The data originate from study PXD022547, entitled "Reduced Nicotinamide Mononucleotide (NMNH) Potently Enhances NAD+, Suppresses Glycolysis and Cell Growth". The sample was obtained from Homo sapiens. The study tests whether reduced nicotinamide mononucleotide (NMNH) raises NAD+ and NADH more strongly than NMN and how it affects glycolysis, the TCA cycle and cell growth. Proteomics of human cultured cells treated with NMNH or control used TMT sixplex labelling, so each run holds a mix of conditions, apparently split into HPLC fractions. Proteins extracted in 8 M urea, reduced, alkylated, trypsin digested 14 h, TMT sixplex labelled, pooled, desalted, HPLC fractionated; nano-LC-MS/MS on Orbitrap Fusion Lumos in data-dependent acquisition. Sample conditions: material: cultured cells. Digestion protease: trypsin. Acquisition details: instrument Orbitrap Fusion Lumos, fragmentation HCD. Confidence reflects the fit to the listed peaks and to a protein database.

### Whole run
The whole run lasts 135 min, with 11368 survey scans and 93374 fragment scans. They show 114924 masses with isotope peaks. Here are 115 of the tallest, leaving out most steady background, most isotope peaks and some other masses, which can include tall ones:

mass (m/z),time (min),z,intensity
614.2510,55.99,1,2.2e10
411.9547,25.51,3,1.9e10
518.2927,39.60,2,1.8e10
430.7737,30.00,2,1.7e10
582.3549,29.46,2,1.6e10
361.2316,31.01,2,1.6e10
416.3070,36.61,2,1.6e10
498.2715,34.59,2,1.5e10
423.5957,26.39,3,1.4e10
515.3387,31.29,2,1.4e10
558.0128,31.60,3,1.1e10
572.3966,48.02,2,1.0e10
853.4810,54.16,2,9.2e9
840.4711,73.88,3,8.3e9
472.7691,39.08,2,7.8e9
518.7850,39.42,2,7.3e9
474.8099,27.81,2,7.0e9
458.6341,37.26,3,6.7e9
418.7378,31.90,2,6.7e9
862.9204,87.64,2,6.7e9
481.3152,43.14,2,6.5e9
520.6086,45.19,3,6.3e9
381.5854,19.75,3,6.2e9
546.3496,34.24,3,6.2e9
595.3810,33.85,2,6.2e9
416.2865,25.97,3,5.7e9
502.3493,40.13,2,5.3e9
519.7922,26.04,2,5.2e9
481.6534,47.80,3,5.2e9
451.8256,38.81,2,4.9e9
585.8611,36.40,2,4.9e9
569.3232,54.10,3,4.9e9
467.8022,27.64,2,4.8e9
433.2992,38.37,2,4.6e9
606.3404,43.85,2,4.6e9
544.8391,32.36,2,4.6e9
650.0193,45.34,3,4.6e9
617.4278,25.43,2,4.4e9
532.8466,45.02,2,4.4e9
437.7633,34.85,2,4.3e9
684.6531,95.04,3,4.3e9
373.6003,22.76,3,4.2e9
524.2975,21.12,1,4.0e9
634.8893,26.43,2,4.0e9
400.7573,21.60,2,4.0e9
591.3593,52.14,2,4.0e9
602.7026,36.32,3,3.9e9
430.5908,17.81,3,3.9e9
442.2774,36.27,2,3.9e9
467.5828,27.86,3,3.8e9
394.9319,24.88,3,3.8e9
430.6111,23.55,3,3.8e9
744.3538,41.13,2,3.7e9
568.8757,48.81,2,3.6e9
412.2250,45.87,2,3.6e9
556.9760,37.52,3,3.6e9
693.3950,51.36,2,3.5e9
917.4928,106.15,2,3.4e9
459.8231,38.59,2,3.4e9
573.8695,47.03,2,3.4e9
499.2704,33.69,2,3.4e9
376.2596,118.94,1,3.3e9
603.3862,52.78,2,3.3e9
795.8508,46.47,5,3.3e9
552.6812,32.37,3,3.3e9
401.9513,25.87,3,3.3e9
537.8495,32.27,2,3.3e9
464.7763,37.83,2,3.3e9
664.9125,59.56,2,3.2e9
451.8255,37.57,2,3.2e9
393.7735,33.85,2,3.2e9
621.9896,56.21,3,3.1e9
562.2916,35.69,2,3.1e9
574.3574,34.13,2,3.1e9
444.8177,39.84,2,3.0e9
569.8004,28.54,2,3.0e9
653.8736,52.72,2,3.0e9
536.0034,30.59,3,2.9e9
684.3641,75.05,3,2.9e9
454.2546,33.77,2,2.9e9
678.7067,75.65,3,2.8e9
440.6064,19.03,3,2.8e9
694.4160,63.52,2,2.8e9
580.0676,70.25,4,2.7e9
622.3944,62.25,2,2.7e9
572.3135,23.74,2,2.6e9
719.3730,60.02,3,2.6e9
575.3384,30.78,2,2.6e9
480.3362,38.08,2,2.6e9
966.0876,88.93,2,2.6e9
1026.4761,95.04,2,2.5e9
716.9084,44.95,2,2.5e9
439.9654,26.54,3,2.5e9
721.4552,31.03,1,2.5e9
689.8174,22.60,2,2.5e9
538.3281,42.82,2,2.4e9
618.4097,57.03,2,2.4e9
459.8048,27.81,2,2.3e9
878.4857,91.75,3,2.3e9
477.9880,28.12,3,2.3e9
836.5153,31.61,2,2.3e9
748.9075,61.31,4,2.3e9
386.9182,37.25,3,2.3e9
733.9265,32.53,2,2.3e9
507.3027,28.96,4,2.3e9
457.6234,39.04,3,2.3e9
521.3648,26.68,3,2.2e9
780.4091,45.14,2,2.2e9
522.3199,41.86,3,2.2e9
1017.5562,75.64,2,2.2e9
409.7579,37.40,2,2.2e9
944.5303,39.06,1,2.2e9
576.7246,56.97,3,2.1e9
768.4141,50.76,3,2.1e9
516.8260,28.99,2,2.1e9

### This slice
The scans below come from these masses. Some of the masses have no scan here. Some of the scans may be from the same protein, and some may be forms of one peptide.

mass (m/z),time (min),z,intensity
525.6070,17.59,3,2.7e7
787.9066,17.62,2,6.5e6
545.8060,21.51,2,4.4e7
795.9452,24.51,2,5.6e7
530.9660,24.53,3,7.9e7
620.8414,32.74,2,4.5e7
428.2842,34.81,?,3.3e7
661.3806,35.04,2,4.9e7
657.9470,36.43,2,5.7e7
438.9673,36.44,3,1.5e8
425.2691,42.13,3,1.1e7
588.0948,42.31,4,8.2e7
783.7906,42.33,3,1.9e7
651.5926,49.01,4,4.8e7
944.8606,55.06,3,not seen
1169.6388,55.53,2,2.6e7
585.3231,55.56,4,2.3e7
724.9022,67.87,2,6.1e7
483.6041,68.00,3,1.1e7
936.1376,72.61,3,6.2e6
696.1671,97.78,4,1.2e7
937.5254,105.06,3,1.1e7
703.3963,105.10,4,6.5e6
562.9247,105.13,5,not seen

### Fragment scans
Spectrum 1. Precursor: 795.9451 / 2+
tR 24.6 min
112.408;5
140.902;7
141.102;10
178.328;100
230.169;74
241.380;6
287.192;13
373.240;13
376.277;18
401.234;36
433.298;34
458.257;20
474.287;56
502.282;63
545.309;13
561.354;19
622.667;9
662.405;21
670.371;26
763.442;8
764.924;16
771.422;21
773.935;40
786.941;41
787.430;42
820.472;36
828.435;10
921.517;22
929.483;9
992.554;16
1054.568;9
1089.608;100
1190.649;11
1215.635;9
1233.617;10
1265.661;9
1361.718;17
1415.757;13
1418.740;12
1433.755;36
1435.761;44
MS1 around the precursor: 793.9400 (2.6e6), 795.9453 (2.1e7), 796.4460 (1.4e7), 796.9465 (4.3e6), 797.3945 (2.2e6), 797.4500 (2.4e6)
Peaks accounted for:
m/z 376.277: y1 +K(+229.16)
m/z 433.298: y2 +G
m/z 561.354: y3 +Q
m/z 662.405: y4 +T
m/z 763.442: y5 +T
m/z 820.472: y6 +G
m/z 921.517: y7 +T
m/z 992.554: y8 +A
m/z 1089.608: y9 +P
m/z 545.309: y9^2
m/z 1190.649: y10 +T
m/z 287.192: b1 +(+229.16)-G
m/z 401.234: b2 +N
m/z 502.282: b3 +T
m/z 670.371: b5 +PA
m/z 771.422: b6 +T
m/z 828.435: b7 +G
m/z 929.483: b8 +T
m/z 1215.635: b11 +TQG
m/z 373.240: a2
m/z 474.287: a3
m/z 786.941: parent-18^2
m/z 787.430: parent-17^2
m/z 230.169: intact tag
Peptide call: (+229.16)-GNTPATGTTQGK(+229.16)
Estimated probability: 99%
Source protein: Ribosome-binding protein 1 (RRBP1, Q9P2E9)

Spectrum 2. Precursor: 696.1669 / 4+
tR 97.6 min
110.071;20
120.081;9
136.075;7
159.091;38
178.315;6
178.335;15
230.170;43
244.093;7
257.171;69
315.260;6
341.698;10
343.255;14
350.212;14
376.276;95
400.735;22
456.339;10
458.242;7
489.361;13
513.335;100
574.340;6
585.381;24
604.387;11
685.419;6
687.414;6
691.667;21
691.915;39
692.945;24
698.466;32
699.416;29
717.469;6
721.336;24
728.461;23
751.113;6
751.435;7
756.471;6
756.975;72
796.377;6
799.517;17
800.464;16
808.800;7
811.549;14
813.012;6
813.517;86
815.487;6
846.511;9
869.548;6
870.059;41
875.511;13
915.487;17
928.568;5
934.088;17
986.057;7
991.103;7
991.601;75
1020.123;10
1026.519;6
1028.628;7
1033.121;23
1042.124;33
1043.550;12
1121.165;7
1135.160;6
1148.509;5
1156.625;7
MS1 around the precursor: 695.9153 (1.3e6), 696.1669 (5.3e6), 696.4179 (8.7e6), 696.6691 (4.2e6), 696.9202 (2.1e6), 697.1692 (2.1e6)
Peaks accounted for:
m/z 376.276: y1 +K(+229.16)
m/z 513.335: y2 +H
m/z 257.171: y2^2
m/z 699.416: y3 +W
m/z 350.212: y3^2
m/z 800.464: y4 +T
m/z 400.735: y4^2
m/z 915.487: y5 +D
m/z 1043.550: y6 +Q
m/z 1156.625: y7 +I
m/z 986.057: y13^2
m/z 343.255: b1 +(+229.16)-L
m/z 456.339: b2 +I
m/z 585.381: b3 +E
m/z 698.466: b4 +I
m/z 811.549: b5 +L
m/z 692.945: b8^2 +SEK(+229.16)
m/z 728.461: b9^2 +A
m/z 756.975: b10^2 +G
m/z 813.517: b11^2 +I
m/z 870.059: b12^2 +I
m/z 934.088: b13^2 +Q
m/z 991.601: b14^2 +D
m/z 1042.124: b15^2 +T
m/z 1135.160: b16^2 +W
m/z 341.698: y3-17^2
m/z 1026.519: y6-17
m/z 1033.121: b15-18^2
m/z 315.260: a1
m/z 691.667: parent-18^4
m/z 691.915: parent-17^4
m/z 244.093: int(QD)
m/z 574.340: int(SEK(+229.16))
m/z 110.071: imm(H)
m/z 159.091: imm(W)
m/z 230.170: intact tag
Peptide call: (+229.16)-LIEILSEK(+229.16)AGIIQDTWHK(+229.16)
Estimated probability: 99%
Source protein: Ribosome-binding protein 1 (RRBP1, Q9P2E9)

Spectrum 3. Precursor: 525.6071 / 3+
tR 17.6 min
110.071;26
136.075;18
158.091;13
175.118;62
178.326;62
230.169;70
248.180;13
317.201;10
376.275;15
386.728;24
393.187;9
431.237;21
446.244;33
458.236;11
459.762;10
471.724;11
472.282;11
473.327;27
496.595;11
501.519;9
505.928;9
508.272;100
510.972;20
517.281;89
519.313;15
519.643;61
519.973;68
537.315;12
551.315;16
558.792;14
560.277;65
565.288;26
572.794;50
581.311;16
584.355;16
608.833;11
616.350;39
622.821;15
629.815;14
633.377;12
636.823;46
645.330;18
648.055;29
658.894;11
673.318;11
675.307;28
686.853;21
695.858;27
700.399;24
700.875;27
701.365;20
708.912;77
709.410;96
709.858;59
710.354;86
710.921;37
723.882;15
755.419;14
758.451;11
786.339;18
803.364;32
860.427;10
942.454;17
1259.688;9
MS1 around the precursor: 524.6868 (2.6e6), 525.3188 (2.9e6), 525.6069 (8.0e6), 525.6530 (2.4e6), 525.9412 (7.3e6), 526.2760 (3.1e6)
Peaks accounted for:
m/z 175.118: y1 +R
m/z 431.237: y3 +QQ
m/z 560.277: y4 +E
m/z 675.307: y5 +D
m/z 803.364: y6 +Q
m/z 565.288: y9^2 +AVR
m/z 629.815: y10^2 +E
m/z 317.201: b1 +(+229.16)-S
m/z 446.244: b2 +E
m/z 517.281: b3 +A
m/z 616.350: b4 +V
m/z 386.728: b5^2 +R
m/z 508.272: b7^2 +QD
m/z 572.794: b8^2 +E
m/z 636.823: b9^2 +Q
m/z 158.091: y1-17
m/z 786.339: y6-17
m/z 471.724: y7-17^2
m/z 755.419: b5-17
m/z 230.169: intact tag
Peptide call: (+229.16)-SEAVRQDEQQR
Estimated probability: 99%
Source protein: Ribosome-binding protein 1 (RRBP1, Q9P2E9)

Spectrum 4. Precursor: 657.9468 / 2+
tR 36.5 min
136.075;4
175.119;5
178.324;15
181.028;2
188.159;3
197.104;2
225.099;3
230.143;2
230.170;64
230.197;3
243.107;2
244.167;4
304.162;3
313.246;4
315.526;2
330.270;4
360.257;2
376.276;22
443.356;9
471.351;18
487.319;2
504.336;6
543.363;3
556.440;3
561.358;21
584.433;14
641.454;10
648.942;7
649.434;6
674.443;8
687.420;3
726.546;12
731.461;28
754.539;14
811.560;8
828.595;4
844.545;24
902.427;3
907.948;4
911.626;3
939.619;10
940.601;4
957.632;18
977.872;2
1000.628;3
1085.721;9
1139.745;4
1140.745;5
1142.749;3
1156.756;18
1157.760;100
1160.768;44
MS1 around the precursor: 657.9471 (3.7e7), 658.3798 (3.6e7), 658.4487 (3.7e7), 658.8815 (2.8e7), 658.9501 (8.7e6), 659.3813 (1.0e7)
Peaks accounted for:
m/z 376.276: y1 +K(+229.16)
m/z 504.336: y2 +Q
m/z 561.358: y3 +G
m/z 674.443: y4 +L
m/z 731.461: y5 +G
m/z 844.545: y6 +L
m/z 957.632: y7 +L
m/z 471.351: b2 +K(+229.16)L
m/z 584.433: b3 +L
m/z 641.454: b4 +G
m/z 754.539: b5 +L
m/z 811.560: b6 +G
m/z 939.619: b7 +Q
m/z 940.601: y7-17
m/z 330.270: a1
m/z 443.356: a2
m/z 556.440: a3
m/z 726.546: a5
m/z 911.626: a7
m/z 648.942: parent-18^2
m/z 649.434: parent-17^2
m/z 230.170: intact tag
Peptide call: K(+229.16)LLGLGQK(+229.16)
Estimated probability: 70%
Could also be: (+229.16)-KLLGLGQK(+229.16) (25%)
The site of the modification is ambiguous.
Source protein: Nuclear autoantigenic sperm protein (NASP, P49321)

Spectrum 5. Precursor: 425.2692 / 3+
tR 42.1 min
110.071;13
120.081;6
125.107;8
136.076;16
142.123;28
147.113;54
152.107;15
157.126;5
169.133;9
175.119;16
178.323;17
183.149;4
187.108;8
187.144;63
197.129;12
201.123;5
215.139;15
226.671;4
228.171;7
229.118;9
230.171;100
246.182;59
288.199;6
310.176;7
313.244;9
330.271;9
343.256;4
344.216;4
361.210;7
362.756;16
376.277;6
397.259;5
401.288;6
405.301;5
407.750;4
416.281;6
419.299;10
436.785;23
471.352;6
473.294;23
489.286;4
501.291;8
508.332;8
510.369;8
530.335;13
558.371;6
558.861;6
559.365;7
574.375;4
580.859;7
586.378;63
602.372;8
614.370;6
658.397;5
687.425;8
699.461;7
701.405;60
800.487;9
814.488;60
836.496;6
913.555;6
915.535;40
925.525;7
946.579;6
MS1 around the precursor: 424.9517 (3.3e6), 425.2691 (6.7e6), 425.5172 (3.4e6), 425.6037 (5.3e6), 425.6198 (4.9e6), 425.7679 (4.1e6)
Peaks accounted for:
m/z 175.119: y1 +R
m/z 473.294: y4 +RAA
m/z 586.378: y5 +L
m/z 699.461: y6 +L
m/z 361.210: b1 +(+229.16)-M
m/z 344.216: b4^2 +GRL
m/z 230.171: intact tag
Peptide call: (+229.16)-MGRLLRAAR with an M+1 precursor
Estimated probability: 60%
Could also be: another sequence or form (40%)
Source protein: Podocalyxin-like protein 2 (PODXL2, Q9NZ53), if the peptide is right

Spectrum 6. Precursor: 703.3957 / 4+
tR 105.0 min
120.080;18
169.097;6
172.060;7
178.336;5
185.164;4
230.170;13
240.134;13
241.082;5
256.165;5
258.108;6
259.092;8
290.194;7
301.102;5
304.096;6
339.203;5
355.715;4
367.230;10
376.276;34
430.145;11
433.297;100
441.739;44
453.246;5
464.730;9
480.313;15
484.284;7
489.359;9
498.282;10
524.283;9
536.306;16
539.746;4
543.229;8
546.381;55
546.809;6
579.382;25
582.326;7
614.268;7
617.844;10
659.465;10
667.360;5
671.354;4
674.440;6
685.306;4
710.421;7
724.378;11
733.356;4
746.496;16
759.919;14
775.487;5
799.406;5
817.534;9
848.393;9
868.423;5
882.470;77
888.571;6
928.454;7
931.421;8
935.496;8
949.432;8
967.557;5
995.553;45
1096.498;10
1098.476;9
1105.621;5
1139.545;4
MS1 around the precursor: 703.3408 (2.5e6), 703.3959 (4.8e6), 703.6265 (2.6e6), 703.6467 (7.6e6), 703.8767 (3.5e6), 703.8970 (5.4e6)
Peaks accounted for:
m/z 376.276: y1 +K(+229.16)
m/z 433.297: y2 +G
m/z 546.381: y3 +L
m/z 659.465: y4 +L
m/z 746.496: y5 +S
m/z 817.534: y6 +A
m/z 888.571: y7 +A
m/z 367.230: b1 +(+229.16)-H
m/z 480.313: b2 +L
m/z 579.382: b3 +V
m/z 290.194: b3^2
m/z 710.421: b4 +M
m/z 355.715: b4^2
m/z 882.470: b6 +GD
m/z 441.739: b6^2
m/z 995.553: b7 +I
m/z 498.282: b7^2
m/z 546.809: b8^2 +P
m/z 582.326: b9^2 +A
m/z 617.844: b10^2 +A
m/z 759.919: b13^2 +VNA
m/z 967.557: a7
m/z 169.097: int(PA)
m/z 240.134: int(PAA)
m/z 258.108: int(QE)
m/z 304.096: int(MGD)
m/z 339.203: int(PAAV)
m/z 453.246: int(PAAVN)
m/z 524.283: int(PAAVNA)
m/z 120.080: imm(F)
m/z 230.170: intact tag
Peptide call: (+229.16)-HLVMGDIPAAVNAFQEAASLLGK(+229.16)
Estimated probability: 99%
Source protein: Nuclear autoantigenic sperm protein (NASP, P49321)

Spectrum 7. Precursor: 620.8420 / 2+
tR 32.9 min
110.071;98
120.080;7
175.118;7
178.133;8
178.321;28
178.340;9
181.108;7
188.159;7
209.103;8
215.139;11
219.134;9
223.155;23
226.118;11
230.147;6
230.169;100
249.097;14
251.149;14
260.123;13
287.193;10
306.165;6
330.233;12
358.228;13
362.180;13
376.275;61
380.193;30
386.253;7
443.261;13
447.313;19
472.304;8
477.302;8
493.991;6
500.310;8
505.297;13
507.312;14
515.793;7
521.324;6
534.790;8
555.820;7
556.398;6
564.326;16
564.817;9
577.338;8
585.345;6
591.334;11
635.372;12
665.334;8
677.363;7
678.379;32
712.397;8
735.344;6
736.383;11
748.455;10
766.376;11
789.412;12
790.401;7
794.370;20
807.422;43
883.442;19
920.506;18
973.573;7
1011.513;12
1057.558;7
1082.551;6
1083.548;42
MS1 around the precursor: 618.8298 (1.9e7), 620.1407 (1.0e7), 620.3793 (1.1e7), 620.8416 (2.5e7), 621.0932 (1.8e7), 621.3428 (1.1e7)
Peaks accounted for:
m/z 376.275: y1 +K(+229.16)
m/z 447.313: y2 +A
m/z 736.383: y4 +C(+57.02)E
m/z 287.193: b1 +(+229.16)-G
m/z 358.228: b2 +A
m/z 505.297: b3 +F
m/z 794.370: b5 +C(+57.02)E
m/z 330.233: a2
m/z 477.302: a3
m/z 766.376: a5
m/z 120.080: imm(F)
m/z 230.169: intact tag
Peptide call: (+229.16)-GAFC(+57.02)EAK(+229.16)
Estimated probability: 99%
Source protein: AT-rich interactive domain-containing protein 4B (ARID4B, Q4LE39) (or a close relative)

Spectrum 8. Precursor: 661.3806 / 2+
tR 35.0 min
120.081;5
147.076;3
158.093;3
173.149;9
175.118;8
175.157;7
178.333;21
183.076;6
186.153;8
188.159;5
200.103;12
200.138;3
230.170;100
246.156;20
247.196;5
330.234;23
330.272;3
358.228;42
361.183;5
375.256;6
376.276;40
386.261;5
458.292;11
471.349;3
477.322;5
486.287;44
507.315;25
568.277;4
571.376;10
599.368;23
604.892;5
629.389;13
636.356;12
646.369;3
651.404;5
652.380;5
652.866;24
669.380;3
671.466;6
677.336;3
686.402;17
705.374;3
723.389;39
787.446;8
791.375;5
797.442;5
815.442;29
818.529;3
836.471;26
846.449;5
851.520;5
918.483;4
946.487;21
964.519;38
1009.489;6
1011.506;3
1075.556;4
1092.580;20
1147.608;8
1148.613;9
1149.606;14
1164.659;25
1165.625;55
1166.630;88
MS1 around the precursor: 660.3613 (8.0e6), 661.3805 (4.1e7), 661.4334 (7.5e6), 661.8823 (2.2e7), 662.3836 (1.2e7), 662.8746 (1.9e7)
Peaks accounted for:
m/z 376.276: y1 +K(+229.16)
m/z 507.315: y2 +M
m/z 636.356: y3 +E
m/z 723.389: y4 +S
m/z 836.471: y5 +L
m/z 358.228: b1 +(+229.16)-Q
m/z 486.287: b2 +Q
m/z 599.368: b3 +L
m/z 686.402: b4 +S
m/z 815.442: b5 +E
m/z 946.487: b6 +M
m/z 705.374: y4-18
m/z 669.380: b4-17
m/z 797.442: b5-18
m/z 330.234: a1
m/z 458.292: a2
m/z 571.376: a3
m/z 787.446: a5
m/z 652.380: parent-18^2
m/z 652.866: parent-17^2
m/z 230.170: intact tag
Peptide call: (+229.16)-QQLSEMK(+229.16)
Estimated probability: 99%
Source protein: Ribosome-binding protein 1 (RRBP1, Q9P2E9)

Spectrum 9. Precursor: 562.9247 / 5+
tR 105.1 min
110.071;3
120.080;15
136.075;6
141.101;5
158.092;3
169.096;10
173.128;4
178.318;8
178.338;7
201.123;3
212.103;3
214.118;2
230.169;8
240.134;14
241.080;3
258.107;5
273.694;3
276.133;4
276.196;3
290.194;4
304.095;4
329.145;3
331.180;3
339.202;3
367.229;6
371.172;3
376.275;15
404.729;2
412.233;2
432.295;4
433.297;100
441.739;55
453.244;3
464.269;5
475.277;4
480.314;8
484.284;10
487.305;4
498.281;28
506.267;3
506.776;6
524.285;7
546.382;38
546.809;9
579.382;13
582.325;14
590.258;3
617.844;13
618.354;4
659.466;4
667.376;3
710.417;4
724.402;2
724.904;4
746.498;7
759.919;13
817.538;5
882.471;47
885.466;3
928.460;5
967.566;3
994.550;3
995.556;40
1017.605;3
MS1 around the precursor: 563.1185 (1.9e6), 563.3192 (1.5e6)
The same neutral mass as scan 6, at another charge and at about the same time. Recurring here: that scan's b10^2, b13^2, y1, y2, y3, y4, y5 and y6.
Peaks accounted for:
m/z 376.275: y1 +K(+229.16)
m/z 433.297: y2 +G
m/z 546.382: y3 +L
m/z 273.694: y3^2
m/z 659.466: y4 +L
m/z 746.498: y5 +S
m/z 817.538: y6 +A
m/z 367.229: b1 +(+229.16)-H
m/z 480.314: b2 +L
m/z 579.382: b3 +V
m/z 290.194: b3^2
m/z 710.417: b4 +M
m/z 882.471: b6 +GD
m/z 441.739: b6^2
m/z 995.556: b7 +I
m/z 498.281: b7^2
m/z 546.809: b8^2 +P
m/z 582.325: b9^2 +A
m/z 617.844: b10^2 +A
m/z 667.376: b11^2 +V
m/z 724.402: b12^2 +N
m/z 759.919: b13^2 +A
m/z 967.566: a7
m/z 141.101: int(PA-28)
m/z 169.096: int(PA)
m/z 173.128: int(SL-28)
m/z 201.123: int(SL)
m/z 214.118: int(VN)
m/z 240.134: int(PAA)
m/z 258.107: int(QE)
m/z 276.133: int(FQ)
m/z 304.095: int(MGD)
m/z 329.145: int(QEA)
m/z 339.202: int(PAAV)
m/z 453.244: int(PAAVN)
m/z 524.285: int(PAAVNA)
m/z 110.071: imm(H)
m/z 120.080: imm(F)
m/z 230.169: intact tag
m/z 724.904: b12^2 iso1
Peptide call: (+229.16)-HLVMGDIPAAVNAFQEAASLLGK(+229.16)
Estimated probability: 90%
Source protein: Nuclear autoantigenic sperm protein (NASP, P49321)

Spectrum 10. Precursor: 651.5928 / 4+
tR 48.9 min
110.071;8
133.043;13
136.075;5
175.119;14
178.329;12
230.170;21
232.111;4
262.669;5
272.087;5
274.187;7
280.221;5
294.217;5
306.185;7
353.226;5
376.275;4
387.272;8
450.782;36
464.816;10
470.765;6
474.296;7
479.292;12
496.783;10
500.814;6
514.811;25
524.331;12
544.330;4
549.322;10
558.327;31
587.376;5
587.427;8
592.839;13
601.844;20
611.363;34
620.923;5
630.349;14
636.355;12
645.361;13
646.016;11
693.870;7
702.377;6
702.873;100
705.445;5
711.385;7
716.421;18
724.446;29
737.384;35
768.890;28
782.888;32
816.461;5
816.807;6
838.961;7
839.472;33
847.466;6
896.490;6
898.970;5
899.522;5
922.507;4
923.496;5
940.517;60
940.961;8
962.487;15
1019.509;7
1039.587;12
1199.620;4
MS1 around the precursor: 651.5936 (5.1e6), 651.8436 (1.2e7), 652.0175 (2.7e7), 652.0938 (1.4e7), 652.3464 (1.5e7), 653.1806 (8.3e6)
Peaks accounted for:
m/z 175.119: y1 +R
m/z 274.187: y2 +V
m/z 387.272: y3 +L
m/z 524.331: y4 +H
m/z 262.669: y4^2
m/z 611.363: y5 +S
m/z 306.185: y5^2
m/z 724.446: y6 +I
m/z 839.472: y7 +D
m/z 940.517: y8 +T
m/z 470.765: y8^2
m/z 1039.587: y9 +V
m/z 1199.620: y10 +C(+57.02)
m/z 587.427: b1 +(+229.16)-K(+229.16)
m/z 294.217: b1^2
m/z 450.782: b4^2 +PTD
m/z 479.292: b5^2 +G
m/z 514.811: b6^2 +A
m/z 558.327: b7^2 +S
m/z 601.844: b8^2 +S
m/z 645.361: b9^2 +S
m/z 702.873: b10^2 +N(+0.98)
m/z 782.888: b11^2 +C(+57.02)
m/z 922.507: y8-18
m/z 923.496: y8-17
m/z 549.322: b7-18^2
m/z 592.839: b8-18^2
m/z 636.355: b9-18^2
m/z 693.870: b10-18^2
m/z 110.071: imm(H)
m/z 133.043: imm(C(cam))
m/z 230.170: intact tag
Peptide call: (+229.16)-K(+229.16)PTDGASSSN(+0.98)C(+57.02)VTDISHLVR
Estimated probability: 99%
Source protein: Nuclear autoantigenic sperm protein (NASP, P49321)

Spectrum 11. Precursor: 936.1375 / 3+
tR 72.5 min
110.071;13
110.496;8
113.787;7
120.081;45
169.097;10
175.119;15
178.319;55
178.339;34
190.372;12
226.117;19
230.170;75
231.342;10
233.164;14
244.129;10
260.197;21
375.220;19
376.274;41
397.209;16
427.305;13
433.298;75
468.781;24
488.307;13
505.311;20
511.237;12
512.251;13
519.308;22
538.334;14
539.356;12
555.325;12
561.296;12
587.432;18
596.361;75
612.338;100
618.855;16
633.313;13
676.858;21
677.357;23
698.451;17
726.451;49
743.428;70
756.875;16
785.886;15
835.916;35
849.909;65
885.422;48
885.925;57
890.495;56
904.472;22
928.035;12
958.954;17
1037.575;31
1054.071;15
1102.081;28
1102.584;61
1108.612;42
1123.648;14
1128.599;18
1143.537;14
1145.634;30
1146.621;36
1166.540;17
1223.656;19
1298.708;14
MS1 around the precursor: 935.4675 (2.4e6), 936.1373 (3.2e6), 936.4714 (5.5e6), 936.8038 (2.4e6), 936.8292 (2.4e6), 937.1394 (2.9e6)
Peaks accounted for:
m/z 376.274: y1 +K(+229.16)
m/z 433.298: y2 +G
m/z 596.361: y3 +Y
m/z 743.428: y4 +F
m/z 890.495: y5 +F
m/z 1037.575: y6 +F
m/z 1108.612: y7 +A
m/z 587.432: b1 +(+229.16)-K(+229.16)
m/z 468.781: b4^2 +YGE
m/z 519.308: b5^2 +T
m/z 1223.656: b7 +AN(+0.98)
m/z 612.338: b7^2
m/z 676.858: b8^2 +E
m/z 756.875: b9^2 +C(+57.02)
m/z 849.909: b11^2 +GE
m/z 885.422: b12^2 +A
m/z 958.954: b13^2 +F
m/z 120.081: imm(F)
m/z 230.170: intact tag
m/z 677.357: b8^2 iso1
m/z 885.925: b12^2 iso1
Peptide call: (+229.16)-K(+229.16)YGETAN(+0.98)EC(+57.02)GEAFFFYGK(+229.16)
Estimated probability: 90%
Source protein: Nuclear autoantigenic sperm protein (NASP, P49321)

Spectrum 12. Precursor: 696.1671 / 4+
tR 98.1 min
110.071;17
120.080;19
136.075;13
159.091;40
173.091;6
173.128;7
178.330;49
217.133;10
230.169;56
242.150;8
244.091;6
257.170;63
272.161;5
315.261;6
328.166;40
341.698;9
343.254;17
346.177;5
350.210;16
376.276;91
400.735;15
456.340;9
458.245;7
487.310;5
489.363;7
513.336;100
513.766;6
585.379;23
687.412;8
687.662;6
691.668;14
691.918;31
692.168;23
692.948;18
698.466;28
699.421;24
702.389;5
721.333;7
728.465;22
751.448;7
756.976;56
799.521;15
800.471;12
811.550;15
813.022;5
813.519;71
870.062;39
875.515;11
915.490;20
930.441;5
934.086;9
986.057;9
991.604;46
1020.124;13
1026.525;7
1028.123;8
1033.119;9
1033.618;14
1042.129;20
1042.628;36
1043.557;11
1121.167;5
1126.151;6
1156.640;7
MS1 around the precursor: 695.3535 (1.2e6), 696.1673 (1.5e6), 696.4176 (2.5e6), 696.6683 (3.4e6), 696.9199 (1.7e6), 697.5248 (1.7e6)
Same precursor as scan 2 and at about the same time. Shared peaks include that scan's y3, y3^2, y4, y4^2, y5, y6, y7 and y13^2.
Peaks accounted for:
m/z 376.276: y1 +K(+229.16)
m/z 513.336: y2 +H
m/z 257.170: y2^2
m/z 699.421: y3 +W
m/z 350.210: y3^2
m/z 800.471: y4 +T
m/z 400.735: y4^2
m/z 915.490: y5 +D
m/z 458.245: y5^2
m/z 1043.557: y6 +Q
m/z 1156.640: y7 +I
m/z 986.057: y13^2
m/z 343.254: b1 +(+229.16)-L
m/z 456.340: b2 +I
m/z 585.379: b3 +E
m/z 698.466: b4 +I
m/z 811.550: b5 +L
m/z 692.948: b8^2 +SEK(+229.16)
m/z 728.465: b9^2 +A
m/z 756.976: b10^2 +G
m/z 813.519: b11^2 +I
m/z 870.062: b12^2 +I
m/z 934.086: b13^2 +Q
m/z 991.604: b14^2 +D
m/z 1042.129: b15^2 +T
m/z 341.698: y3-17^2
m/z 1026.525: y6-17
m/z 513.766: y6-17^2
m/z 1033.119: b15-18^2
m/z 1033.618: b15-17^2
m/z 1126.151: b16-18^2
m/z 315.261: a1
m/z 691.668: parent-18^4
m/z 691.918: parent-17^4
m/z 242.150: int(IQ)
m/z 244.091: int(QD)
m/z 487.310: int(EK(+229.16))
m/z 110.071: imm(H)
m/z 159.091: imm(W)
m/z 230.169: intact tag
m/z 692.168: parent-17^4 iso1
m/z 1042.628: b15^2 iso1
Peptide call: (+229.16)-LIEILSEK(+229.16)AGIIQDTWHK(+229.16)
Estimated probability: 99%
Source protein: Ribosome-binding protein 1 (RRBP1, Q9P2E9)

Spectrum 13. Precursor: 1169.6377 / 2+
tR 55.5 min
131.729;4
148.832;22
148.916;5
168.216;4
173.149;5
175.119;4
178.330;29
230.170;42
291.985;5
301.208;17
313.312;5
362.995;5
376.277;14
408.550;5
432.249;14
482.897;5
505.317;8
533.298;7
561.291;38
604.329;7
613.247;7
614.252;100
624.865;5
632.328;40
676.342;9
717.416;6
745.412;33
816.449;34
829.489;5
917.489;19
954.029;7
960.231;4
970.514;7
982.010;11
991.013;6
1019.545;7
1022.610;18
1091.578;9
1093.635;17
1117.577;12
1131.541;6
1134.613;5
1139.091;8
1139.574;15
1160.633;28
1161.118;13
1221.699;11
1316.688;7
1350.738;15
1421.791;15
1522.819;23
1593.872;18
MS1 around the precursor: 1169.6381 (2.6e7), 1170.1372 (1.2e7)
Peaks accounted for:
m/z 376.277: y1 +K(+229.16)
m/z 505.317: y2 +E
m/z 1022.610: y4 +C(+57.02)K(+229.16)
m/z 1093.635: y5 +A
m/z 1221.699: y6 +Q
m/z 1350.738: y7 +E
m/z 1421.791: y8 +A
m/z 1522.819: y9 +T
m/z 1593.872: y10 +A
m/z 954.029: y13^2 +EAL
m/z 1019.545: y14^2 +M
m/z 301.208: b1 +(+229.16)-A
m/z 432.249: b2 +M
m/z 561.291: b3 +E
m/z 632.328: b4 +A
m/z 745.412: b5 +L
m/z 816.449: b6 +A
m/z 917.489: b7 +T
m/z 1117.577: b9 +AE
m/z 1316.688: b11 +QA
m/z 982.010: b14^2 +C(+57.02)K(+229.16)E
m/z 970.514: b8-18
m/z 533.298: a3
m/z 604.329: a4
m/z 717.416: a5
m/z 1160.633: parent-18^2
m/z 1161.118: parent-17^2
m/z 230.170: intact tag
Peptide call: (+229.16)-AMEALATAEQAC(+57.02)K(+229.16)EK(+229.16)
Estimated probability: 99%
Source protein: Ribosome-binding protein 1 (RRBP1, Q9P2E9)

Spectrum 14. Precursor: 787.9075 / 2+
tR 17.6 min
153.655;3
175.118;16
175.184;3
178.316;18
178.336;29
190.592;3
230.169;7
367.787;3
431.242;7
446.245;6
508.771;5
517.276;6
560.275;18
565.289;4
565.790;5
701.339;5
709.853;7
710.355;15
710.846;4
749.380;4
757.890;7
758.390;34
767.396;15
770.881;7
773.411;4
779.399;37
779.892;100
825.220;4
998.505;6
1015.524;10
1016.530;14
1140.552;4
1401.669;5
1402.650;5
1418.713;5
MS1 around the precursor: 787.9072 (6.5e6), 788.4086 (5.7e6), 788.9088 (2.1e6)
The same neutral mass as scan 3, in a different charge state and at about the same time. Recurring here: scan 3's b2, b3, y1, y3, y4 and y9^2.
Peaks accounted for:
m/z 175.118: y1 +R
m/z 431.242: y3 +QQ
m/z 560.275: y4 +E
m/z 565.289: y9^2
m/z 446.245: b2 +(+229.16)-SE
m/z 517.276: b3 +A
m/z 1015.524: b7
m/z 998.505: b7-17
m/z 779.399: parent-17^2
m/z 230.169: intact tag
m/z 565.790: y9^2 iso1
Peptide call: (+229.16)-SEAVRQDEQQR
Estimated probability: 99%
Source protein: Ribosome-binding protein 1 (RRBP1, Q9P2E9)

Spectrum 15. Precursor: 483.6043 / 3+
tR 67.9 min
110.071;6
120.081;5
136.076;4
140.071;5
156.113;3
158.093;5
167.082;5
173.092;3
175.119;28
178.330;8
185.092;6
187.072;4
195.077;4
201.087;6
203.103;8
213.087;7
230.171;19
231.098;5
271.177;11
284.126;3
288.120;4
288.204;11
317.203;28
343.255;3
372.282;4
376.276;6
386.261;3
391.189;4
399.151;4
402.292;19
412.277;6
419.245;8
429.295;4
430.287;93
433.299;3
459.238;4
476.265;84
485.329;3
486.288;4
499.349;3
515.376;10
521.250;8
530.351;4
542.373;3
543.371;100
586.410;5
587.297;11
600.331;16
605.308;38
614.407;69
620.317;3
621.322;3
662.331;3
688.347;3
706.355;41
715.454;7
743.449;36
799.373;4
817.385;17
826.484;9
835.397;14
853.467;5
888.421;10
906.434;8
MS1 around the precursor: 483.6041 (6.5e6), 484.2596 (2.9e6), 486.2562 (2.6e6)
Peaks accounted for:
m/z 175.119: y1 +R
m/z 288.204: y2 +L
m/z 419.245: y3 +M
m/z 476.265: y4 +G
m/z 605.308: y5 +E
m/z 706.355: y6 +T
m/z 835.397: y7 +E
m/z 906.434: y8 +A
m/z 317.203: b1 +(+229.16)-S
m/z 430.287: b2 +I
m/z 543.371: b3 +L
m/z 614.407: b4 +A
m/z 743.449: b5 +E
m/z 158.093: y1-17
m/z 271.177: y2-17
m/z 459.238: y4-17
m/z 587.297: y5-18
m/z 688.347: y6-18
m/z 817.385: y7-18
m/z 888.421: y8-18
m/z 412.277: b2-18
m/z 826.484: b6-18
m/z 402.292: a2
m/z 515.376: a3
m/z 586.410: a4
m/z 715.454: a5
m/z 173.092: int(AE-28)
m/z 187.072: int(EG)
m/z 201.087: int(AE)
m/z 203.103: int(ET-28)
m/z 213.087: int(ET-18)
m/z 231.098: int(ET)
m/z 288.120: int(TEG)
m/z 230.171: intact tag
Peptide call: (+229.16)-SILAETEGMLR
Estimated probability: 99%
Source protein: Ribosome-binding protein 1 (RRBP1, Q9P2E9)

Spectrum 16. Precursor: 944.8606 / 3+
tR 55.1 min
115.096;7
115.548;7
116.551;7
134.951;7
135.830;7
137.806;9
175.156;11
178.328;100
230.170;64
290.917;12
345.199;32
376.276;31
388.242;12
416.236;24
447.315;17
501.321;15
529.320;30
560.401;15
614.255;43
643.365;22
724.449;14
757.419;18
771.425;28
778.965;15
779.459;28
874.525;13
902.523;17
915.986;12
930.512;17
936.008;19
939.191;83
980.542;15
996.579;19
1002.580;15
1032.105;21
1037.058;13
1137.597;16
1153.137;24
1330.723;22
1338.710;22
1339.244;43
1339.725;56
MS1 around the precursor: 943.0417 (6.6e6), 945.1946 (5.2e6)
Peaks accounted for:
m/z 376.276: y1 +K(+229.16)
m/z 447.315: y2 +A
m/z 560.401: y3 +L
m/z 874.525: y6 +NAE
m/z 1002.580: y7 +Q
m/z 345.199: b1 +(+229.16)-D
m/z 416.236: b2 +A
m/z 529.320: b3 +L
m/z 643.365: b4 +N
m/z 771.425: b5 +Q
m/z 1037.058: b15^2
m/z 779.459: y10-18^2
m/z 388.242: a2
m/z 501.321: a3
m/z 939.191: parent-17^3
m/z 230.170: intact tag
Peptide call: (+229.16)-DALNQATSQVESK(+229.16)QNAELAK(+229.16)
Estimated probability: 99%
Source protein: Ribosome-binding protein 1 (RRBP1, Q9P2E9)

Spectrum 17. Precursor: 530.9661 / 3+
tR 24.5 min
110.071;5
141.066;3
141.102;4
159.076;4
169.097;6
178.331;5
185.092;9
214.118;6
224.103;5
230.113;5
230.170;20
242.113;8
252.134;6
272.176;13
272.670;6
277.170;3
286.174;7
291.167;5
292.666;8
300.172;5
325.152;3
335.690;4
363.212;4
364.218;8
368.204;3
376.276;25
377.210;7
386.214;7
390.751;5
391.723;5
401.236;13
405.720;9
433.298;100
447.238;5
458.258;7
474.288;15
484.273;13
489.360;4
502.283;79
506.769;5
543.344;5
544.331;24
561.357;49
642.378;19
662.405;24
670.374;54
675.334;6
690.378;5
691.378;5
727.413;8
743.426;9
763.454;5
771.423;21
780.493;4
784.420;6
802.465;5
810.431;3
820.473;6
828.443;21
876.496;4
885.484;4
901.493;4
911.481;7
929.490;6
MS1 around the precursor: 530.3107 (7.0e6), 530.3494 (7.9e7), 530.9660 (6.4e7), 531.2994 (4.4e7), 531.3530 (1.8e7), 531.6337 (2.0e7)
Same neutral mass as scan 1, in a different charge state and at about the same time. Recurring here: that scan's b7, b8, y1, y2, y3, y4, y5 and y6.
Peaks accounted for:
m/z 376.276: y1 +K(+229.16)
m/z 433.298: y2 +G
m/z 561.357: y3 +Q
m/z 662.405: y4 +T
m/z 763.454: y5 +T
m/z 820.473: y6 +G
m/z 401.236: b2 +(+229.16)-GN
m/z 502.283: b3 +T
m/z 670.374: b5 +PA
m/z 771.423: b6 +T
m/z 828.443: b7 +G
m/z 929.490: b8 +T
m/z 543.344: y3-18
m/z 544.331: y3-17
m/z 272.670: y3-17^2
m/z 802.465: y6-18
m/z 484.273: b3-18
m/z 810.431: b7-18
m/z 911.481: b8-18
m/z 474.288: a3
m/z 642.378: a5
m/z 743.426: a6
m/z 901.493: a8
m/z 141.066: int(TG-18)
m/z 141.102: int(PA-28)
m/z 159.076: int(TG)
m/z 169.097: int(PA)
m/z 230.113: int(TQ)
m/z 230.170: intact tag
Peptide call: (+229.16)-GNTPATGTTQGK(+229.16)
Estimated probability: 99%
Source protein: Ribosome-binding protein 1 (RRBP1, Q9P2E9)

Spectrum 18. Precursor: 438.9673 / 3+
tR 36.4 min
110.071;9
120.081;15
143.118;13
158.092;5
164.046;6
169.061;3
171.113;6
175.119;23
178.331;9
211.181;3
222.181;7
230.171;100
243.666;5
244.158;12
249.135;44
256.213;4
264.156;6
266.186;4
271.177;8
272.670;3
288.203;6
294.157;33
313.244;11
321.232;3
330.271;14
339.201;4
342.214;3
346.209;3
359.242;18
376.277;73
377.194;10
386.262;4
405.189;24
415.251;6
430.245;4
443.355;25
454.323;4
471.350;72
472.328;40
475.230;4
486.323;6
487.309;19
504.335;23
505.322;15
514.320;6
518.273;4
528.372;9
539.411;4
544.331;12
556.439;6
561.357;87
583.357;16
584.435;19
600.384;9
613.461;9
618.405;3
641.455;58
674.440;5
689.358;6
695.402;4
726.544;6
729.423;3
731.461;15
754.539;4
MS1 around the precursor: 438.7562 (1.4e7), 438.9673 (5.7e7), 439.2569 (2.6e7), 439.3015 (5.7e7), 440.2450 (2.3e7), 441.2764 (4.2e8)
Peaks accounted for:
m/z 376.277: y1 +K(+229.16)
m/z 504.335: y2 +Q
m/z 561.357: y3 +G
m/z 674.440: y4 +L
m/z 731.461: y5 +G
m/z 471.350: b2 +K(+229.16)L
m/z 584.435: b3 +L
m/z 641.455: b4 +G
m/z 321.232: b4^2
m/z 754.539: b5 +L
m/z 486.323: y2-18
m/z 487.309: y2-17
m/z 244.158: y2-17^2
m/z 544.331: y3-17
m/z 272.670: y3-17^2
m/z 454.323: b2-17
m/z 330.271: a1
m/z 443.355: a2
m/z 556.439: a3
m/z 613.461: a4
m/z 726.544: a5
m/z 143.118: int(LG-28)
m/z 171.113: int(LG)
m/z 230.171: intact tag
Peptide call: K(+229.16)LLGLGQK(+229.16)
Estimated probability: 55%
Could also be: (+229.16)-KLLGLGQK(+229.16) (40%)
The site of the modification is ambiguous.
Source protein: Nuclear autoantigenic sperm protein (NASP, P49321)

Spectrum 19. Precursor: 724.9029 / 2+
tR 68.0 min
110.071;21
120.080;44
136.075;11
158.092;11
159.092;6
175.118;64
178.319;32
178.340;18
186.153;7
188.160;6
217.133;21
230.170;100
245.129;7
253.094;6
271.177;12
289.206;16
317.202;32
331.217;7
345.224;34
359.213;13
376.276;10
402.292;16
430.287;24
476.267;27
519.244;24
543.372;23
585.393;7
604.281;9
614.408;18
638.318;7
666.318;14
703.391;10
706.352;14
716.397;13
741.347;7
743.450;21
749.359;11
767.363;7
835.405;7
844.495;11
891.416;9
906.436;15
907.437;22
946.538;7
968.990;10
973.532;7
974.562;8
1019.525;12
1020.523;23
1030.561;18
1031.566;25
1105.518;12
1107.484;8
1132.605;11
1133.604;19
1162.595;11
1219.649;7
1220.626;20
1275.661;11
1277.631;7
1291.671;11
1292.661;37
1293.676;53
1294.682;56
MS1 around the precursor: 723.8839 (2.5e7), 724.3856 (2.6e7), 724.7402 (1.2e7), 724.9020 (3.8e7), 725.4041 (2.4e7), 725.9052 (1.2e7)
The same neutral mass as scan 15, in a different charge state and at about the same time. Shared peaks include scan 15's b3, b4, b5, y1, y4, y6, y7 and y8.
Peaks accounted for:
m/z 175.118: y1 +R
m/z 476.267: y4 +GML
m/z 706.352: y6 +TE
m/z 835.405: y7 +E
m/z 906.436: y8 +A
m/z 1019.525: y9 +L
m/z 1132.605: y10 +I
m/z 317.202: b1 +(+229.16)-S
m/z 430.287: b2 +I
m/z 543.372: b3 +L
m/z 614.408: b4 +A
m/z 743.450: b5 +E
m/z 844.495: b6 +T
m/z 973.532: b7 +E
m/z 1030.561: b8 +G
m/z 158.092: y1-17
m/z 271.177: y2-17
m/z 289.206: a1
m/z 402.292: a2
m/z 716.397: parent-17^2
m/z 230.170: intact tag
Peptide call: (+229.16)-SILAETEGMLR
Estimated probability: 99%
Source protein: Ribosome-binding protein 1 (RRBP1, Q9P2E9)

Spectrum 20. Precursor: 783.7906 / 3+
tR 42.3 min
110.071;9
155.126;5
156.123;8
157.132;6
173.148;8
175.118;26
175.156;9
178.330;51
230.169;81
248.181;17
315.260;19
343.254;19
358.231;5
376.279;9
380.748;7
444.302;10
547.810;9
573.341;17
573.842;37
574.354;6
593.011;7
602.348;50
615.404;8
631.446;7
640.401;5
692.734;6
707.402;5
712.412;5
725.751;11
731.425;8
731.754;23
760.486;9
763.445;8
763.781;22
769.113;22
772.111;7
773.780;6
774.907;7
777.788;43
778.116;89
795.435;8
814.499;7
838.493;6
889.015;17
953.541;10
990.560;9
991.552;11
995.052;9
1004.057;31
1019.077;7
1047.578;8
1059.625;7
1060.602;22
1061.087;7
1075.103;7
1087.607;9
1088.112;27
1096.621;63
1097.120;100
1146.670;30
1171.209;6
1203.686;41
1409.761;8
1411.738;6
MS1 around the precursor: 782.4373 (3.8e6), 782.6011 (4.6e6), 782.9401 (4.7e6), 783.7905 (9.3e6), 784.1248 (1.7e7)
Peaks accounted for:
m/z 175.118: y1 +R
m/z 631.446: y3 +K(+229.16)V
m/z 760.486: y4 +E
m/z 380.748: y4^2
m/z 1059.625: y7 +GLE
m/z 838.493: y11^2
m/z 889.015: y12^2 +T
m/z 593.011: y12^3
m/z 953.541: y13^2 +E
m/z 1004.057: y14^2 +T
m/z 343.254: b1 +(+229.16)-L
m/z 444.302: b2 +T
m/z 573.341: b3 +E
m/z 1146.670: b6 +TK(+229.16)D
m/z 573.842: b6^2
m/z 1203.686: b7 +G
m/z 602.348: b7^2
m/z 795.435: b11^2
m/z 1088.112: b14^2 +EK(+229.16)V
m/z 995.052: y14-18^2
m/z 315.260: a1
m/z 777.788: parent-18^3
m/z 778.116: parent-17^3
m/z 230.169: intact tag
Peptide call: (+229.16)-LTETK(+229.16)DGSGLEEK(+229.16)VR
Estimated probability: 99%
Source protein: Nuclear autoantigenic sperm protein (NASP, P49321)

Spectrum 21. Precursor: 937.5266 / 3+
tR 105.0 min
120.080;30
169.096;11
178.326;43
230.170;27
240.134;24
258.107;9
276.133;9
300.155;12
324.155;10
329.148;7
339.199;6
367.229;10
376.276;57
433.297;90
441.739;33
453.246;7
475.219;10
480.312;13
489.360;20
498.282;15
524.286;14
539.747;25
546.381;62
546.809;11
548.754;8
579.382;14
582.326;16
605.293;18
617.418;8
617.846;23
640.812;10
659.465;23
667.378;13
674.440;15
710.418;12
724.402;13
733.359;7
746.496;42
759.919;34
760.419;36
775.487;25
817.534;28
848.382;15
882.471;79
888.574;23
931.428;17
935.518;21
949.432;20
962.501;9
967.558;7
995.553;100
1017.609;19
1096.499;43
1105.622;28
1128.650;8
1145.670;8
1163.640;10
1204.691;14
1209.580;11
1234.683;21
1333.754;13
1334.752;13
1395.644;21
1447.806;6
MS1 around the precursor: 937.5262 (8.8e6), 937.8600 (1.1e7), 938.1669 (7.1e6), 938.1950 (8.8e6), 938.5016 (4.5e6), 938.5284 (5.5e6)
The same neutral mass as scan 6, in a different charge state and at about the same time. Shared peaks include scan 6's b13^2, y1, y2, y3, y4, y5, y6 and y7.
Peaks accounted for:
m/z 376.276: y1 +K(+229.16)
m/z 433.297: y2 +G
m/z 546.381: y3 +L
m/z 659.465: y4 +L
m/z 746.496: y5 +S
m/z 817.534: y6 +A
m/z 888.574: y7 +A
m/z 1017.609: y8 +E
m/z 1145.670: y9 +Q
m/z 367.229: b1 +(+229.16)-H
m/z 480.312: b2 +L
m/z 579.382: b3 +V
m/z 710.418: b4 +M
m/z 882.471: b6 +GD
m/z 441.739: b6^2
m/z 995.553: b7 +I
m/z 498.282: b7^2
m/z 546.809: b8^2 +P
m/z 1163.640: b9 +A
m/z 582.326: b9^2
m/z 1234.683: b10 +A
m/z 617.846: b10^2
m/z 1333.754: b11 +V
m/z 667.378: b11^2
m/z 724.402: b12^2 +N
m/z 759.919: b13^2 +A
m/z 1128.650: y9-17
m/z 967.558: a7
m/z 169.096: int(PA)
m/z 240.134: int(PAA)
m/z 258.107: int(QE)
m/z 276.133: int(FQ)
m/z 329.148: int(QEA)
m/z 453.246: int(PAAVN)
m/z 524.286: int(PAAVNA)
m/z 120.080: imm(F)
m/z 230.170: intact tag
m/z 760.419: b13^2 iso1
m/z 1334.752: b11 iso1
Peptide call: (+229.16)-HLVMGDIPAAVNAFQEAASLLGK(+229.16)
Estimated probability: 99%
Source protein: Nuclear autoantigenic sperm protein (NASP, P49321)

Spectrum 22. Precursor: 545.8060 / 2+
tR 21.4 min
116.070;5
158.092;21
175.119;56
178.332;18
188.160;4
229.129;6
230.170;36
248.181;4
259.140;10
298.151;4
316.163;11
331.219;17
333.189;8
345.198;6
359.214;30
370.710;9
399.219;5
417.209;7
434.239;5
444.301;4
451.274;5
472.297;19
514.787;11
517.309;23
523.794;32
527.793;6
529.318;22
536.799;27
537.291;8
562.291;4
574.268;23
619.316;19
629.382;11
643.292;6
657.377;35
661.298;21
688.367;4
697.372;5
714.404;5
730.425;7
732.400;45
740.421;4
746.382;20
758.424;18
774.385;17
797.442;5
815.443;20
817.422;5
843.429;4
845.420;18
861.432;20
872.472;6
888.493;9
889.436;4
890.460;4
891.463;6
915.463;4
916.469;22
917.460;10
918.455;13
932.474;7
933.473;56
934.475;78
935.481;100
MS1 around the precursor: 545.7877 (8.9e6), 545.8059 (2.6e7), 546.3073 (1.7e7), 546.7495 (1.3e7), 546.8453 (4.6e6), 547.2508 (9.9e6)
Peaks accounted for:
m/z 175.119: y1 +R
m/z 333.189: y3 +GT
m/z 434.239: y4 +T
m/z 562.291: y5 +Q
m/z 619.316: y6 +G
m/z 732.400: y7 +L
m/z 359.214: b1 +(+229.16)-E
m/z 472.297: b2 +L
m/z 529.318: b3 +G
m/z 657.377: b4 +Q
m/z 758.424: b5 +T
m/z 815.443: b6 +G
m/z 158.092: y1-17
m/z 259.140: y2-17
m/z 316.163: y3-17
m/z 417.209: y4-17
m/z 740.421: b5-18
m/z 797.442: b6-18
m/z 331.219: a1
m/z 444.301: a2
m/z 629.382: a4
m/z 730.425: a5
m/z 536.799: parent-18^2
m/z 537.291: parent-17^2
m/z 230.170: intact tag
Peptide call: (+229.16)-ELGQTGTR
Estimated probability: 99%
Source protein: Lipid droplet-regulating VLDL assembly factor AUP1 (AUP1, Q9Y679)

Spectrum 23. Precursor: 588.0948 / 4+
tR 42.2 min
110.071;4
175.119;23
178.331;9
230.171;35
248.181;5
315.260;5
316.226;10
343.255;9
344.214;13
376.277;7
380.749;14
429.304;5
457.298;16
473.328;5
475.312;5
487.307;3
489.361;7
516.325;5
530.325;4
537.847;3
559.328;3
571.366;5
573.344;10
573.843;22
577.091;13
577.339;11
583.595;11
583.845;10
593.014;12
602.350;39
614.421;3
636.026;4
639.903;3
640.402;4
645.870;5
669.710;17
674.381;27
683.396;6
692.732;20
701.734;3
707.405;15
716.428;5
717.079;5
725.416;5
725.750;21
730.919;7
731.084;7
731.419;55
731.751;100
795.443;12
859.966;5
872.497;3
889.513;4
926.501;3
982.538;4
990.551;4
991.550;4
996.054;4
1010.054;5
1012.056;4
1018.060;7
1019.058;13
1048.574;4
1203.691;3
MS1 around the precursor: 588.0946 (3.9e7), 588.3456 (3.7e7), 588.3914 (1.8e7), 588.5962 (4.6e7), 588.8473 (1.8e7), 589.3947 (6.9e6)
The same neutral mass as scan 20, at another charge and at about the same time. The peaks in common include that scan's b3, b6^2, b7, b7^2, b11^2, y1, y4^2 and y12^3.
Peaks accounted for:
m/z 175.119: y1 +R
m/z 316.226: y3^2 +K(+229.16)V
m/z 380.749: y4^2 +E
m/z 889.513: y5 +E
m/z 530.325: y7^2 +GL
m/z 559.328: y11^3
m/z 593.014: y12^3 +T
m/z 636.026: y13^3 +E
m/z 669.710: y14^3 +T
m/z 343.255: b1 +(+229.16)-L
m/z 573.344: b3 +TE
m/z 674.381: b4 +T
m/z 516.325: b5^2 +K(+229.16)
m/z 573.843: b6^2 +D
m/z 1203.691: b7 +G
m/z 602.350: b7^2
m/z 645.870: b8^2 +S
m/z 730.919: b10^2 +GL
m/z 795.443: b11^2 +E
m/z 859.966: b12^2 +E
m/z 692.732: b13^3 +K(+229.16)
m/z 725.750: b14^3 +V
m/z 614.421: y3-17
m/z 872.497: y5-17
m/z 315.260: a1
m/z 583.595: parent-18^4
m/z 583.845: parent-17^4
m/z 487.307: int(EK(+229.16))
m/z 230.171: intact tag
Peptide call: (+229.16)-LTETK(+229.16)DGSGLEEK(+229.16)VR
Estimated probability: 99%
Source protein: Nuclear autoantigenic sperm protein (NASP, P49321)

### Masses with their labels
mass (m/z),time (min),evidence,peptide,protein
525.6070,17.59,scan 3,(+229.16)-SEAVRQDEQQR,RRBP1
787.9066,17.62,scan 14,(+229.16)-SEAVRQDEQQR,RRBP1
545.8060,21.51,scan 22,(+229.16)-ELGQTGTR,AUP1
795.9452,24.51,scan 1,(+229.16)-GNTPATGTTQGK(+229.16),RRBP1
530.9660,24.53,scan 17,(+229.16)-GNTPATGTTQGK(+229.16),RRBP1
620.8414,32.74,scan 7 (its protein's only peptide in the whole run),(+229.16)-GAFC(+57.02)EAK(+229.16),ARID4B (or a close relative) (rests on one peptide)
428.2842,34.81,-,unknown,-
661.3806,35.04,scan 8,(+229.16)-QQLSEMK(+229.16),RRBP1
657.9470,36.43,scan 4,K(+229.16)LLGLGQK(+229.16) (site uncertain),NASP
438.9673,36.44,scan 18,K(+229.16)LLGLGQK(+229.16) (site uncertain),NASP
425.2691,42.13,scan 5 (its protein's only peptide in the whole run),(+229.16)-MGRLLRAAR with an M+1 precursor (uncertain),"PODXL2, if the peptide is right (rests on one peptide)"
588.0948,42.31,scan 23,(+229.16)-LTETK(+229.16)DGSGLEEK(+229.16)VR,NASP
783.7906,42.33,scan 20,(+229.16)-LTETK(+229.16)DGSGLEEK(+229.16)VR,NASP
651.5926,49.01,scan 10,(+229.16)-K(+229.16)PTDGASSSN(+0.98)C(+57.02)VTDISHLVR,NASP
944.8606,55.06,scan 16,(+229.16)-DALNQATSQVESK(+229.16)QNAELAK(+229.16),RRBP1
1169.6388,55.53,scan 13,(+229.16)-AMEALATAEQAC(+57.02)K(+229.16)EK(+229.16),RRBP1
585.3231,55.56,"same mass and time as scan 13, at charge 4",(+229.16)-AMEALATAEQAC(+57.02)K(+229.16)EK(+229.16),RRBP1
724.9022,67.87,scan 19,(+229.16)-SILAETEGMLR,RRBP1
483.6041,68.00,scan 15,(+229.16)-SILAETEGMLR,RRBP1
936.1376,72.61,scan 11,(+229.16)-K(+229.16)YGETAN(+0.98)EC(+57.02)GEAFFFYGK(+229.16),NASP
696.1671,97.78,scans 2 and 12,(+229.16)-LIEILSEK(+229.16)AGIIQDTWHK(+229.16),RRBP1
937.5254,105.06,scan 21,(+229.16)-HLVMGDIPAAVNAFQEAASLLGK(+229.16),NASP
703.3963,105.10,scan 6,(+229.16)-HLVMGDIPAAVNAFQEAASLLGK(+229.16),NASP
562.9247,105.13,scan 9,(+229.16)-HLVMGDIPAAVNAFQEAASLLGK(+229.16),NASP

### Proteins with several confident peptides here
- Scans 1, 2, 3, 8, 12, 13, 14, 15, 16, 17 and 19: 7 peptides of Ribosome-binding protein 1 (RRBP1, Q9P2E9). These scans cover residues 189-200, 670-687, 807-826, 842-852, 1027-1041, 1133-1143 and 1256-1262 of its 1410 residues.
- Scans 4, 6, 9, 10, 11, 18, 20, 21 and 23: 5 peptides of Nuclear autoantigenic sperm protein (NASP, P49321). These scans cover residues 45-93, 401-415 and 698-717 of its 788 residues.